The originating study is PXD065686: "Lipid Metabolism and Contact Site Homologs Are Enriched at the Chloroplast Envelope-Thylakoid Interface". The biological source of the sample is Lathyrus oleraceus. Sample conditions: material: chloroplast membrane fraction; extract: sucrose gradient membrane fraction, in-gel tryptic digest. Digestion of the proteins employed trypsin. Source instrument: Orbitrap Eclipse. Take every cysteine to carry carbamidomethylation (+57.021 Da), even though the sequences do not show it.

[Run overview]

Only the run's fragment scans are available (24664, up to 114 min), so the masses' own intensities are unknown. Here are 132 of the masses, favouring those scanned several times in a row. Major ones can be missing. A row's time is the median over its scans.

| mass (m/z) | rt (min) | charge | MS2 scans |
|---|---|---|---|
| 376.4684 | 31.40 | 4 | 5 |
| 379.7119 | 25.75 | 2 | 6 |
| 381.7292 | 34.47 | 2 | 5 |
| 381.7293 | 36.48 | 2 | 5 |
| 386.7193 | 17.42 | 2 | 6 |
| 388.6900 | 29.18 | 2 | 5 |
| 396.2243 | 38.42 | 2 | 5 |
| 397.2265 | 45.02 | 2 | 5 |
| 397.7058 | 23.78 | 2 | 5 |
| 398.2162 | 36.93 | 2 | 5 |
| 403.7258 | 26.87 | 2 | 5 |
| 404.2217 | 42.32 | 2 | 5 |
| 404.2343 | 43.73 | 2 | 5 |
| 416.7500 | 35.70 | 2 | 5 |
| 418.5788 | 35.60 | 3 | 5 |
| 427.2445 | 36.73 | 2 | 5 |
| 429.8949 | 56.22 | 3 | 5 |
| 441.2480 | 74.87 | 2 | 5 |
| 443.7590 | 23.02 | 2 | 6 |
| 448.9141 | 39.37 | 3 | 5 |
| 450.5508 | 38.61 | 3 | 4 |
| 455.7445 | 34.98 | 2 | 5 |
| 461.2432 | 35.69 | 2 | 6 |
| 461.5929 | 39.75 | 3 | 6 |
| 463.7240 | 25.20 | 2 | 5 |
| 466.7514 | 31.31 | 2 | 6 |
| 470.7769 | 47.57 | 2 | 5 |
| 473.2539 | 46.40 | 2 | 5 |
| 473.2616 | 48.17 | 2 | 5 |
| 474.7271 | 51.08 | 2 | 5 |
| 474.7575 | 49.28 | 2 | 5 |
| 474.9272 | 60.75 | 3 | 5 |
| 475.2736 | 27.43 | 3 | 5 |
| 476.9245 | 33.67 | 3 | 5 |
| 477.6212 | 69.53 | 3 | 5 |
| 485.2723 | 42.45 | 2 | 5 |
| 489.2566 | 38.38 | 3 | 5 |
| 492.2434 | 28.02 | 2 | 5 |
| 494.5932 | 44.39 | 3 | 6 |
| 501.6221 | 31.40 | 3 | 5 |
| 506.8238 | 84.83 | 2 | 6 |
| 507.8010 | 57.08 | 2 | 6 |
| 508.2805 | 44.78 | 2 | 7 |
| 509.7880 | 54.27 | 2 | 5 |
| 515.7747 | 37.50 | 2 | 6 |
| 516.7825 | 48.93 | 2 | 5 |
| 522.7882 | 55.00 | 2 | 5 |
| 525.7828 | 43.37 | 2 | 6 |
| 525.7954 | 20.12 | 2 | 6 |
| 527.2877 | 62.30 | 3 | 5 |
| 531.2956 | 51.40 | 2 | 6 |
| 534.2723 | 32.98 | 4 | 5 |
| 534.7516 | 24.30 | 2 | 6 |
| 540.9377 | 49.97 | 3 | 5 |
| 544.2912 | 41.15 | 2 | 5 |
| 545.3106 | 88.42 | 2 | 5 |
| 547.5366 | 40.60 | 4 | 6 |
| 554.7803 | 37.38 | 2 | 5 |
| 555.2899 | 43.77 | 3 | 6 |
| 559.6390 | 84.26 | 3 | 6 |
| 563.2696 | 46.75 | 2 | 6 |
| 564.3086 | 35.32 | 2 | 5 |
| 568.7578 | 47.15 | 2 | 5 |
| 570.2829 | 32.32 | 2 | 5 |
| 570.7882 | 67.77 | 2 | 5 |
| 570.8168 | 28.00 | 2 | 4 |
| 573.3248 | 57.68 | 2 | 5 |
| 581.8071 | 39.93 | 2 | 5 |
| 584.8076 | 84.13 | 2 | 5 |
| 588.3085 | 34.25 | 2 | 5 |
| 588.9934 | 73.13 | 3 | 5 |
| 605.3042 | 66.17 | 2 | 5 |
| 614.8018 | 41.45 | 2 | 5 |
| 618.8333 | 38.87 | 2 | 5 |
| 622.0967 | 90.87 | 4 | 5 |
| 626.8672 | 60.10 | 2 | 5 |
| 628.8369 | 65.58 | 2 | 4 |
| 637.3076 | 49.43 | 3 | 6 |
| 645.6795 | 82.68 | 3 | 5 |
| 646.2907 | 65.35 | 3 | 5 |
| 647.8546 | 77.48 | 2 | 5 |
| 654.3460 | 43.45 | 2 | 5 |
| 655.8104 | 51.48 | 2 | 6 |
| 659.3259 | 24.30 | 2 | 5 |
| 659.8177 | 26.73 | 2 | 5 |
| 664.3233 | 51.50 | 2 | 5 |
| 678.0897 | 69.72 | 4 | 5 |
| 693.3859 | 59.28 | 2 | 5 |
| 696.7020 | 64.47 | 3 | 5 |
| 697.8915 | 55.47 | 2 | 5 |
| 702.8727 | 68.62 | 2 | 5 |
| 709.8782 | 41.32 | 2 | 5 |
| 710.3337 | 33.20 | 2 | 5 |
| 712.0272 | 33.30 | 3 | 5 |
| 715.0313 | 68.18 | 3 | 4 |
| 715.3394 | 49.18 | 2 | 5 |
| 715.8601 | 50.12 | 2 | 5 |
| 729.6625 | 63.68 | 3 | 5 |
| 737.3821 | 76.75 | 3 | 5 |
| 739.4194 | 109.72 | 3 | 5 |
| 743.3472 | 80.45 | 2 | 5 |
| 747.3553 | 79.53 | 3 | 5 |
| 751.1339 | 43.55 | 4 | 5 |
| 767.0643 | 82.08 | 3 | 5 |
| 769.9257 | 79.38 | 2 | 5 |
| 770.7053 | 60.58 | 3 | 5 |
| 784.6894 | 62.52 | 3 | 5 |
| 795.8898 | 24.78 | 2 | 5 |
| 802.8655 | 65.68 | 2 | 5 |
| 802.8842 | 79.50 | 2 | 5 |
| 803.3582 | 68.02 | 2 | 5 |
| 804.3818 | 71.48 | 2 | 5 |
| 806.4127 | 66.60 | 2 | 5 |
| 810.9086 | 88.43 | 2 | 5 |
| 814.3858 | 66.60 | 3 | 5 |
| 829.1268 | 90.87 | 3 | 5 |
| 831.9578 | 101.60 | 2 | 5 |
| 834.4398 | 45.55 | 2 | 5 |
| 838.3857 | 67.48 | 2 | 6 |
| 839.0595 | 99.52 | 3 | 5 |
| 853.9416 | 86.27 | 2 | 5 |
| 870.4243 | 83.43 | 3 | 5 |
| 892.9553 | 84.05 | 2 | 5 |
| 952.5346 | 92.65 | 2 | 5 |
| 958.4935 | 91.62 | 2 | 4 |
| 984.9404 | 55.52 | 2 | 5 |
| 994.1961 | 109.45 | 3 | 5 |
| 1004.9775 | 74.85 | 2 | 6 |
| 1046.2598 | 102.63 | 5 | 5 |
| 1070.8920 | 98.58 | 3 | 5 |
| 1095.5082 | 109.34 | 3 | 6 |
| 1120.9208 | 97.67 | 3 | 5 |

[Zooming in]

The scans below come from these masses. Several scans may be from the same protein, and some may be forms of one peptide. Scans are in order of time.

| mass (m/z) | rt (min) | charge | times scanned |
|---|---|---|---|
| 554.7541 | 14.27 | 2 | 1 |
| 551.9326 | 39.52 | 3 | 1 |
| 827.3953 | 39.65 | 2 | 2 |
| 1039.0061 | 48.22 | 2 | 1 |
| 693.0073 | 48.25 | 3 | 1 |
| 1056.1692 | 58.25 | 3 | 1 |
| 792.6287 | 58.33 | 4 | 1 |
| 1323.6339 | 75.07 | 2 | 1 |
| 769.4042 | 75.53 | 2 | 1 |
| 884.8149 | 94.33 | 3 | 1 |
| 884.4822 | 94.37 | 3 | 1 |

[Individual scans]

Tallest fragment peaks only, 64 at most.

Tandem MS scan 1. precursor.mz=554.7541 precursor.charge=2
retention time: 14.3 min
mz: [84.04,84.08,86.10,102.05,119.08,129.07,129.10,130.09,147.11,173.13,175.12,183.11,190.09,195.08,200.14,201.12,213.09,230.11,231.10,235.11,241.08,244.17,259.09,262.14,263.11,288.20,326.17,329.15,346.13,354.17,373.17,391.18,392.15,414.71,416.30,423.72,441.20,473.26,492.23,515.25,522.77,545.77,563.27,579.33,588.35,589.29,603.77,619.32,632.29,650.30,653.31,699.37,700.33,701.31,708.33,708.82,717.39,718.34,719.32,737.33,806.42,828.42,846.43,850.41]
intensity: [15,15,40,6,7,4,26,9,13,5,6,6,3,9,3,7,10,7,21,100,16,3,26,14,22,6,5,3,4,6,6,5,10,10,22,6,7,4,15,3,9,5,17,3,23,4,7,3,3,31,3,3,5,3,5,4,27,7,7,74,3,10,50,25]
Call: EEISSATEDK (99%)
From: Uncharacterized protein (KIW84_051591, A0A9D4WMH7)
Ion assignments:
- 84.04: immonium E-H2O
- 84.08: immonium K-NH3
- 86.10: immonium L/I
- 102.05: a1
- 129.10: y1-H2O
- 130.09: y1-NH3
- 147.11: y1
- 173.13: int IS-CO
- 183.11: int IS-H2O
- 201.12: int IS
- 231.10: a2
- 241.08: b2-H2O
- 259.09: b2
- 262.14: y2
- 346.13: int TED
- 354.17: b3-H2O
- 373.17: y3-H2O
- 391.18: y3
- 441.20: b4-H2O
- 492.23: y4
- 563.27: y5
- 632.29: y6-H2O
- 650.30: y6
- 719.32: y7-H2O
- 737.33: y7
- 850.41: y8

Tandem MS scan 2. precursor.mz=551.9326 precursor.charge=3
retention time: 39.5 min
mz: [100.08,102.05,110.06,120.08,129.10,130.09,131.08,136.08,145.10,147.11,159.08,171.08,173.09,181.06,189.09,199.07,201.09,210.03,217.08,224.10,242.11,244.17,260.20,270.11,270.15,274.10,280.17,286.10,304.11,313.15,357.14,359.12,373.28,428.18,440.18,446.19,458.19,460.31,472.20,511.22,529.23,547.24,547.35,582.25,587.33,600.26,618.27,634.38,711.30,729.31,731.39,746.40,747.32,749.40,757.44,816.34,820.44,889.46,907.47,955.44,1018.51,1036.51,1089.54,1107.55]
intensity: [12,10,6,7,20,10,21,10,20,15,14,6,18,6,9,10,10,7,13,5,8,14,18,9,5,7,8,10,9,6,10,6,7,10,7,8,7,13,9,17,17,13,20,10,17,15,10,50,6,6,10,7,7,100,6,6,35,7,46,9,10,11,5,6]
Call: ATSESAAESADSSSLLK (99%)
From: Chloroplast phosphoenolpyruvate/phosphate translocator (KIW84_053379, A4UTS3)
Ion assignments:
- 102.05: immonium E
- 129.10: y1-H2O
- 130.09: y1-NH3
- 131.08: int SA-CO
- 145.10: a2
- 147.11: y1
- 159.08: int SA
- 171.08: int TS-H2O
- 173.09: b2
- 189.09: int TS
- 199.07: int SE-H2O
- 201.09: int AE
- 217.08: int SE
- 242.11: b3-H2O
- 260.20: y2
- 274.10: int SAD
- 286.10: int SES-H2O
- 304.11: int SES
- 373.28: y3
- 458.19: b5-H2O
- 460.31: y4
- 529.23: b6-H2O
- 547.24: b6
- 547.35: y5
- 600.26: b7-H2O
- 618.27: b7
- 634.38: y6
- 729.31: b8-H2O
- 731.39: y7-H2O
- 747.32: b8
- 749.40: y7
- 816.34: b9-H2O
- 820.44: y8
- 889.46: y9-H2O
- 907.47: y9
- 1018.51: y10-H2O
- 1036.51: y10
- 1089.54: y11-H2O
- 1107.55: y11

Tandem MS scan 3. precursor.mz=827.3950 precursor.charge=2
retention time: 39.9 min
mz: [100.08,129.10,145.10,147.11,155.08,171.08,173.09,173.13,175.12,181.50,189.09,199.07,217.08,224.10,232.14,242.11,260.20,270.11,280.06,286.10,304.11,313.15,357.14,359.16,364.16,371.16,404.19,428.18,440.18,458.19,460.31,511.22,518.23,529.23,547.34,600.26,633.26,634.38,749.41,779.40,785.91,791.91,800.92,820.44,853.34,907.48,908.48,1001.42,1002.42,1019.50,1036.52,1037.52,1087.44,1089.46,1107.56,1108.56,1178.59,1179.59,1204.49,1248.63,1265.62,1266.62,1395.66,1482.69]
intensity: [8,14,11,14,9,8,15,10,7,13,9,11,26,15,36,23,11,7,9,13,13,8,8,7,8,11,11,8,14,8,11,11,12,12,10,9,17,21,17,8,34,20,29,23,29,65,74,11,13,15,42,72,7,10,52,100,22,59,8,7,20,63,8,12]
Same neutral mass as scan 2, at another charge and at about the same time. Recurring here: scan 2's y4, y5, y6, y7, y8, y9, y10 and y11.
Call: ATSESAAESADSSSLLK (99%)
From: Chloroplast phosphoenolpyruvate/phosphate translocator (KIW84_053379, A4UTS3)
Ion assignments:
- 129.10: y1-H2O
- 145.10: a2
- 147.11: y1
- 155.08: b2-H2O
- 173.09: b2
- 242.11: b3-H2O
- 260.20: y2
- 286.10: int SES-H2O
- 304.11: int SES
- 359.16: int ESAA
- 371.16: b4-H2O
- 458.19: b5-H2O
- 460.31: y4
- 529.23: b6-H2O
- 547.34: y5
- 600.26: b7-H2O
- 634.38: y6
- 749.41: y7
- 820.44: y8
- 907.48: y9
- 908.48: y9 isotope
- 1036.52: y10
- 1107.56: y11
- 1178.59: y12
- 1265.62: y13

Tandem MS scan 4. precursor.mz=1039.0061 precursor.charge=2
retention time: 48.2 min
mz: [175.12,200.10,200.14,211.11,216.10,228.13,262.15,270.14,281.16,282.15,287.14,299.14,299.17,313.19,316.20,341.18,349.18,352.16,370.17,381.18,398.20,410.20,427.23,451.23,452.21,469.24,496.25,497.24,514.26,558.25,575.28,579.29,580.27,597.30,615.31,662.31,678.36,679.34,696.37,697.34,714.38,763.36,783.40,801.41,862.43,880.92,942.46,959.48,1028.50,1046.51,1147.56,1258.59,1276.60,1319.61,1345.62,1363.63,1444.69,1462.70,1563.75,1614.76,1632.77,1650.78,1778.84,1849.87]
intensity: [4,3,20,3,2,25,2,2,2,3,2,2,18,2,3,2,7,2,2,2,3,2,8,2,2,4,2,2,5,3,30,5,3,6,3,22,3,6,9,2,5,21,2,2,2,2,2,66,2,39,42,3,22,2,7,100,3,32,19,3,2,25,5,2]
Call: NLAQSTVSETSPVTSPESSR (99%)
From: Uncharacterized protein (KIW84_051591, A0A9D4WMH7)
Ion assignments:
- 175.12: y1
- 200.10: int AQ
- 200.14: a2
- 211.11: b2-NH3
- 216.10: int QS
- 228.13: b2
- 262.15: y2
- 281.16: b3-H2O
- 282.15: b3-NH3
- 287.14: int AQS
- 299.17: b3
- 313.19: int LAQ
- 349.18: y3
- 410.20: b4-NH3
- 427.23: b4
- 496.25: b5-H2O
- 514.26: b5
- 558.25: y5-NH3
- 575.28: y5
- 597.30: b6-H2O
- 615.31: b6
- 662.31: y6
- 696.37: b7-H2O
- 697.34: b7-NH3
- 714.38: b7
- 763.36: y7
- 783.40: b8-H2O
- 801.41: b8
- 862.43: y8
- 880.92: y17-H2O 2+
- 942.46: y9-NH3
- 959.48: y9
- 1028.50: y10-H2O
- 1046.51: y10
- 1147.56: y11
- 1258.59: y12-H2O
- 1276.60: y12
- 1345.62: y13-H2O
- 1363.63: y13
- 1444.69: y14-H2O
- 1462.70: y14
- 1563.75: y15
- 1632.77: y16-H2O
- 1650.78: y16
- 1778.84: y17
- 1849.87: y18

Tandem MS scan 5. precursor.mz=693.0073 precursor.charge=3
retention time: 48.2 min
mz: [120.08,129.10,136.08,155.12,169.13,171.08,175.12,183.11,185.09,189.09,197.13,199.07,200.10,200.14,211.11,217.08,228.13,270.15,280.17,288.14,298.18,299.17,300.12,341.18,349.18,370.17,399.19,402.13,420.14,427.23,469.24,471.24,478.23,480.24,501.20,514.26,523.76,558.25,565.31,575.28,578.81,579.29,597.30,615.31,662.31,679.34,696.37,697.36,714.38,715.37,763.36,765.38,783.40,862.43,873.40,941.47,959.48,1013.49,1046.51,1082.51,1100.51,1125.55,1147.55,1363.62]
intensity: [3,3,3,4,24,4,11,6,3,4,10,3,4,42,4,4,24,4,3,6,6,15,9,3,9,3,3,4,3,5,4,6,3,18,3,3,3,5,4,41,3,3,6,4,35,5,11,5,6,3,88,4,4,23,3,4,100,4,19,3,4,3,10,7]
Same neutral mass as scan 4, at another charge and at about the same time. Shared peaks include that scan's y5, y6, y7, y8, y9, y10, y11 and y13.
Call: NLAQSTVSETSPVTSPESSR (99%)
From: Uncharacterized protein (KIW84_051591, A0A9D4WMH7)
Ion assignments:
- 169.13: int PV-CO
- 171.08: int ST-H2O
- 175.12: y1
- 185.09: int SP
- 189.09: int ST
- 197.13: int PV
- 199.07: int SE-H2O
- 200.10: int AQ
- 200.14: a2
- 211.11: b2-NH3
- 217.08: int SE
- 228.13: b2
- 280.17: int PVT-H2O
- 288.14: y5 2+
- 298.18: int PVT
- 299.17: b3
- 349.18: y3
- 427.23: b4
- 471.24: y9-H2O 2+
- 478.23: y4
- 480.24: y9 2+
- 514.26: b5
- 523.76: y10 2+
- 558.25: y5-NH3
- 575.28: y5
- 597.30: b6-H2O
- 615.31: b6
- 662.31: y6
- 696.37: b7-H2O
- 714.38: b7
- 763.36: y7
- 783.40: b8-H2O
- 862.43: y8
- 941.47: y9-H2O
- 959.48: y9
- 1013.49: b10-H2O
- 1046.51: y10
- 1147.55: y11
- 1363.62: y13

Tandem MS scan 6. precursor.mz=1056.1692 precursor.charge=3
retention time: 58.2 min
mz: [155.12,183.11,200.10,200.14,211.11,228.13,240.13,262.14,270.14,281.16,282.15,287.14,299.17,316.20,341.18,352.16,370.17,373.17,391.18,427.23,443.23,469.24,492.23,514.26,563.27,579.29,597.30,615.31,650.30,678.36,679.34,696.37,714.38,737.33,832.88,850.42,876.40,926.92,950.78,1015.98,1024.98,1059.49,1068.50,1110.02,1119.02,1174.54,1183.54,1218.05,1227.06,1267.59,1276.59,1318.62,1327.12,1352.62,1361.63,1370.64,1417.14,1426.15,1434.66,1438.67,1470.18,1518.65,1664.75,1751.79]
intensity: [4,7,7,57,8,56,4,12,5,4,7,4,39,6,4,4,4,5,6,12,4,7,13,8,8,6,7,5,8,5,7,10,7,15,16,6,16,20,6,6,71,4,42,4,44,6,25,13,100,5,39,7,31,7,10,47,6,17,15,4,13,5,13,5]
Compared with scan 5, the neutral mass is about 1089.49 Da heavier. Recurring here: scan 5's b2, b3, b4, b5, b6 and b7. Moved by the same mass, divided by the ion's charge: that scan's y3 to 1438.67 (y13 here), y5 to 1664.75 (y15 here), y5 2+ to 832.88 (y15 2+ here), y6 to 1751.79 (y16 here), y9 2+ to 1024.98 (y19 2+ here).
Call: NLAQSTVSETSPVTSPESSREEISSATEDK (99%)
From: Uncharacterized protein (KIW84_051591, A0A9D4WMH7)
Ion assignments:
- 200.10: int AQ
- 200.14: a2
- 211.11: b2-NH3
- 228.13: b2
- 262.14: y2
- 281.16: b3-H2O
- 282.15: b3-NH3
- 287.14: int AQS
- 299.17: b3
- 373.17: y3-H2O
- 391.18: y3
- 427.23: b4
- 492.23: y4
- 514.26: b5
- 563.27: y5
- 597.30: b6-H2O
- 615.31: b6
- 650.30: y6
- 696.37: b7-H2O
- 714.38: b7
- 737.33: y7
- 832.88: y15 2+
- 850.42: y8
- 876.40: y16 2+
- 926.92: y17 2+
- 1015.98: y19-H2O 2+
- 1024.98: y19 2+
- 1059.49: y20-H2O 2+
- 1068.50: y20 2+
- 1110.02: y21-H2O 2+
- 1119.02: y21 2+
- 1174.54: y22-H2O 2+
- 1183.54: y22 2+
- 1218.05: y23-H2O 2+
- 1227.06: y23 2+
- 1267.59: y24-H2O 2+
- 1276.59: y24 2+
- 1318.62: y25-NH3 2+
- 1327.12: y25 2+
- 1361.63: y26-H2O 2+
- 1370.64: y26 2+
- 1426.15: y27-NH3 2+
- 1434.66: y27 2+
- 1438.67: y13
- 1470.18: y28 2+
- 1664.75: y15
- 1751.79: y16

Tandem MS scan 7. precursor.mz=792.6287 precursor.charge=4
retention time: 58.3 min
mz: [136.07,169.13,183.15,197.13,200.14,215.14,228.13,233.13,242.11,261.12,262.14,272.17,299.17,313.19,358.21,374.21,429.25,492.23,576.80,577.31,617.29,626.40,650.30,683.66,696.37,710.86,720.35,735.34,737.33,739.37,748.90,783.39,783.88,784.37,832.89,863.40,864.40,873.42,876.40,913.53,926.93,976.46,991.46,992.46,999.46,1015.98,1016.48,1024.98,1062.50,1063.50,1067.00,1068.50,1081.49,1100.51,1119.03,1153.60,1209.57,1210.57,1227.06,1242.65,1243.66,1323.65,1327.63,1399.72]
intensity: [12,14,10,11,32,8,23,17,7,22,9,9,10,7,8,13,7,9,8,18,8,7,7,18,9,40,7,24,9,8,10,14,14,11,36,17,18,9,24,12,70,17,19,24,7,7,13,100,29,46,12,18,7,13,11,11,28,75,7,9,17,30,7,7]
Call: NLAQSTVSETSPVTSPESSREEISSATEDK isolated at M+1 (99%)
From: Uncharacterized protein (KIW84_051591, A0A9D4WMH7)
Ion assignments:
- 169.13: int PV-CO
- 197.13: int PV
- 200.14: a2
- 228.13: b2
- 262.14: y2
- 299.17: b3
- 313.19: int LAQ
- 492.23: y4
- 650.30: y6
- 683.66: y19 3+
- 696.37: b7-H2O
- 737.33: y7
- 832.89: y15 2+
- 876.40: y16 2+
- 926.93: y17 2+
- 976.46: y18 2+
- 1015.98: y19-H2O 2+
- 1016.48: y19-NH3 2+
- 1024.98: y19 2+
- 1068.50: y20 2+
- 1119.03: y21 2+
- 1227.06: y23 2+

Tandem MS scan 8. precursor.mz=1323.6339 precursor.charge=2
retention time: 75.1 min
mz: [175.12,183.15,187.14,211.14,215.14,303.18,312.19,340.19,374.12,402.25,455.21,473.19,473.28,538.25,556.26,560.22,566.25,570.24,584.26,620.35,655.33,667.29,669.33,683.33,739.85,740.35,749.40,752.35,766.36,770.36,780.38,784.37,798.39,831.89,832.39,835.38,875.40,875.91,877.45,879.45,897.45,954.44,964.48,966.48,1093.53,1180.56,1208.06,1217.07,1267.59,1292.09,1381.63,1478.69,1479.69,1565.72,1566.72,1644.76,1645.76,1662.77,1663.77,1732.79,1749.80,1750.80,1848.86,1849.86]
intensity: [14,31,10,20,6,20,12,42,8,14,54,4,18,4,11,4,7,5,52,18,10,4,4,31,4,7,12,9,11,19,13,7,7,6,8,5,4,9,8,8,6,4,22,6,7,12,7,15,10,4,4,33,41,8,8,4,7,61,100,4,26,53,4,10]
Call: TLPIEDEVSPSPNSSESQEFAVQR (99%)
From: Uncharacterized protein (KIW84_051591, A0A9D4WMH7)
Ion assignments:
- 175.12: y1
- 187.14: a2
- 215.14: b2
- 303.18: y2
- 312.19: b3
- 340.19: int PIE
- 374.12: int EDE
- 402.25: y3
- 455.21: int PIED
- 473.19: int EDEV
- 473.28: y4
- 584.26: int PIEDE
- 620.35: y5
- 683.33: int PIEDEV
- 739.85: y13 2+
- 740.35: y13 2+ isotope
- 749.40: y6
- 780.38: b7-H2O
- 798.39: b7
- 831.89: y15 2+
- 832.39: y15 2+ isotope
- 875.40: y16 2+
- 877.45: y7
- 879.45: b8-H2O
- 897.45: b8
- 964.48: y8
- 966.48: b9-H2O
- 1093.53: y9
- 1180.56: y10
- 1208.06: y22-NH3 2+
- 1267.59: y11
- 1381.63: y12
- 1478.69: y13
- 1479.69: y13 isotope
- 1565.72: y14
- 1566.72: y14 isotope
- 1644.76: y15-H2O
- 1645.76: y15-NH3
- 1662.77: y15
- 1663.77: y15 isotope
- 1732.79: y16-NH3
- 1749.80: y16
- 1750.80: y16 isotope
- 1848.86: y17

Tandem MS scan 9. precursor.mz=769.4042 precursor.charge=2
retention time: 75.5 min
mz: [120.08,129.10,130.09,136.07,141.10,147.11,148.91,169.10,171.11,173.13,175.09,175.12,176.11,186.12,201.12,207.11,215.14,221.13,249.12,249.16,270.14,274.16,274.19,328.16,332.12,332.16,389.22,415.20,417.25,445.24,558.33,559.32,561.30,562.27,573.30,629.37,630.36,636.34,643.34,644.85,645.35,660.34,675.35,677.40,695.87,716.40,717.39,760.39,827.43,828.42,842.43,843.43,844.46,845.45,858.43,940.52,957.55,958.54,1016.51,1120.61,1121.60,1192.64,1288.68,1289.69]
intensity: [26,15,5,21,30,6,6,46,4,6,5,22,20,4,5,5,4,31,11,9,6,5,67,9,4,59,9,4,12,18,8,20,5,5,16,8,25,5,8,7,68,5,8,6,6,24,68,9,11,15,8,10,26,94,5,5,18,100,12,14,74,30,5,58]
Call: FTPAYLQSAGLN[+0.9840]VR (99%)
From: Chloroplast phosphoenolpyruvate/phosphate translocator (KIW84_053379, A4UTS3)
Ion assignments:
- 120.08: immonium F
- 136.07: immonium Y
- 171.11: int GL
- 175.12: y1
- 221.13: a2
- 249.12: b2
- 270.14: int TPA
- 274.19: y2
- 328.16: b3-H2O
- 332.16: int PAY
- 389.22: y3
- 445.24: int PAYL
- 559.32: y5
- 561.30: y10 2+
- 562.27: b5-H2O
- 630.36: y6
- 636.34: y12-H2O 2+
- 645.35: y12 2+
- 660.34: int PAYLQS
- 675.35: b6-H2O
- 695.87: y13 2+
- 717.39: y7
- 827.43: y8-H2O
- 828.42: y8-NH3
- 845.45: y8
- 940.52: y9-H2O
- 958.54: y9
- 1121.60: y10
- 1192.64: y11
- 1289.69: y12

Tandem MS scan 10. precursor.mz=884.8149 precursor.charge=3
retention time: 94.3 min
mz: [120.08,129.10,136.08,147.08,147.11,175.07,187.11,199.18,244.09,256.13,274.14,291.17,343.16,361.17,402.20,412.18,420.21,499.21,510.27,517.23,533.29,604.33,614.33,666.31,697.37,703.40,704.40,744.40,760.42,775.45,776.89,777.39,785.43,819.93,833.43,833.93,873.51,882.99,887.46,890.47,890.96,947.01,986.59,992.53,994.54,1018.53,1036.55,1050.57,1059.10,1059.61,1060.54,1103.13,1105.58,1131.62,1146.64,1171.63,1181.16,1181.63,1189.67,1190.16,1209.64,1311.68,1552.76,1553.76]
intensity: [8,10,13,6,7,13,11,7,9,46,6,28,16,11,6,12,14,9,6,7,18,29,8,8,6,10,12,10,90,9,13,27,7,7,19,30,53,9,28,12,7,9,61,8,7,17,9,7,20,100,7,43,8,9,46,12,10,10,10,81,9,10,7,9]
Call: SSVSSSPVRPPLDENILLGVALEGSK isolated at M+1 (95%)
From: Uncharacterized protein (KIW84_051591, A0A9D4WMH7)
Ion assignments:
- 129.10: y1-H2O
- 147.08: a2
- 147.11: y1
- 175.07: b2
- 187.11: int SV
- 244.09: int EN
- 256.13: b3-H2O
- 274.14: b3
- 291.17: y3
- 343.16: b4-H2O
- 361.17: b4
- 402.20: y4-H2O
- 420.21: y4
- 517.23: b6-H2O
- 533.29: y5
- 604.33: y6
- 666.31: int PPLDEN
- 703.40: y7
- 760.42: y8
- 776.89: b15 2+
- 777.39: b15 2+ isotope
- 833.43: b16 2+
- 833.93: b16 2+ isotope
- 873.51: y9
- 882.99: y17 2+
- 887.46: b9
- 986.59: y10
- 1059.10: y20 2+
- 1059.61: y20 2+ isotope
- 1209.64: b24 2+
- 1552.76: b15
- 1553.76: b15 isotope

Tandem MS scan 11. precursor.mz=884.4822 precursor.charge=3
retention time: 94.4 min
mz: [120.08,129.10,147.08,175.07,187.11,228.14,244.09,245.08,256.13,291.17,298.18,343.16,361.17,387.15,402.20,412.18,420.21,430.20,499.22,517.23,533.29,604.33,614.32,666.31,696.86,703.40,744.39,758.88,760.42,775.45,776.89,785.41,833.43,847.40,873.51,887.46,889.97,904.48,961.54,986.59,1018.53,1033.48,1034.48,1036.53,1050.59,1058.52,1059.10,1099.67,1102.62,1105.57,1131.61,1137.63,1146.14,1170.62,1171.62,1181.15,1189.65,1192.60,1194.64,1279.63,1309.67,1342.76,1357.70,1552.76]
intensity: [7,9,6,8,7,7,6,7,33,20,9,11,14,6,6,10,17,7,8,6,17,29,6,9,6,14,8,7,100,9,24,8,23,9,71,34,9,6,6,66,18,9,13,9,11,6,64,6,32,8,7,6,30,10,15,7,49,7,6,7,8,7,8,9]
Call: SSVSSSPVRPPLDENILLGVALEGSK (99%)
From: Uncharacterized protein (KIW84_051591, A0A9D4WMH7)
Ion assignments:
- 129.10: y1-H2O
- 147.08: a2
- 175.07: b2
- 187.11: int SV
- 228.14: int NI
- 244.09: int EN
- 245.08: int DE
- 256.13: b3-H2O
- 291.17: y3
- 343.16: b4-H2O
- 361.17: b4
- 402.20: y4-H2O
- 420.21: y4
- 430.20: b5-H2O
- 517.23: b6-H2O
- 533.29: y5
- 604.33: y6
- 666.31: int PPLDEN
- 703.40: y7
- 760.42: y8
- 776.89: b15 2+
- 833.43: b16 2+
- 873.51: y9
- 887.46: b9
- 889.97: b17 2+
- 986.59: y10
- 1050.59: y20-NH3 2+
- 1059.10: y20 2+
- 1099.67: y11
- 1102.62: y21 2+
- 1137.63: y22-NH3 2+
- 1146.14: y22 2+
- 1181.15: b23 2+
- 1189.65: y23 2+
- 1309.67: b13
- 1342.76: y13
- 1552.76: b15

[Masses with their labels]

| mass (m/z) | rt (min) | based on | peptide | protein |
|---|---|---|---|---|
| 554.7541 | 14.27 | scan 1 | EEISSATEDK | Uncharacterized protein (A0A9D4WMH7) |
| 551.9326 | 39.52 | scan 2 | ATSESAAESADSSSLLK | Chloroplast phosphoenolpyruvate/phosphate translocator (A4UTS3) |
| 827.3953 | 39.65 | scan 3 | ATSESAAESADSSSLLK | Chloroplast phosphoenolpyruvate/phosphate translocator (A4UTS3) |
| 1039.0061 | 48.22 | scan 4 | NLAQSTVSETSPVTSPESSR | Uncharacterized protein (A0A9D4WMH7) |
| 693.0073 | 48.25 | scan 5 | NLAQSTVSETSPVTSPESSR | Uncharacterized protein (A0A9D4WMH7) |
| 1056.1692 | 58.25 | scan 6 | NLAQSTVSETSPVTSPESSREEISSATEDK | Uncharacterized protein (A0A9D4WMH7) |
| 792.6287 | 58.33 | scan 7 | NLAQSTVSETSPVTSPESSREEISSATEDK isolated at M+1 | Uncharacterized protein (A0A9D4WMH7) |
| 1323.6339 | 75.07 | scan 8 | TLPIEDEVSPSPNSSESQEFAVQR | Uncharacterized protein (A0A9D4WMH7) |
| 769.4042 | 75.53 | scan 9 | FTPAYLQSAGLN[+0.9840]VR | Chloroplast phosphoenolpyruvate/phosphate translocator (A4UTS3) |
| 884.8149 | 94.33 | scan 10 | SSVSSSPVRPPLDENILLGVALEGSK isolated at M+1 | Uncharacterized protein (A0A9D4WMH7) |
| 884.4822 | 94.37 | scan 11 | SSVSSSPVRPPLDENILLGVALEGSK | Uncharacterized protein (A0A9D4WMH7) |

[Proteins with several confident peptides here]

- Scans 1, 4, 5, 6, 7, 8, 10 and 11: 5 peptides of Uncharacterized protein (KIW84_051591, A0A9D4WMH7). These scans cover residues 590-645 and 647-670 of its 687 residues.
- Scans 2, 3 and 9: 2 peptides of Chloroplast phosphoenolpyruvate/phosphate translocator (KIW84_053379, A4UTS3). These scans cover residues 88-104 and 309-322 of its 408 residues.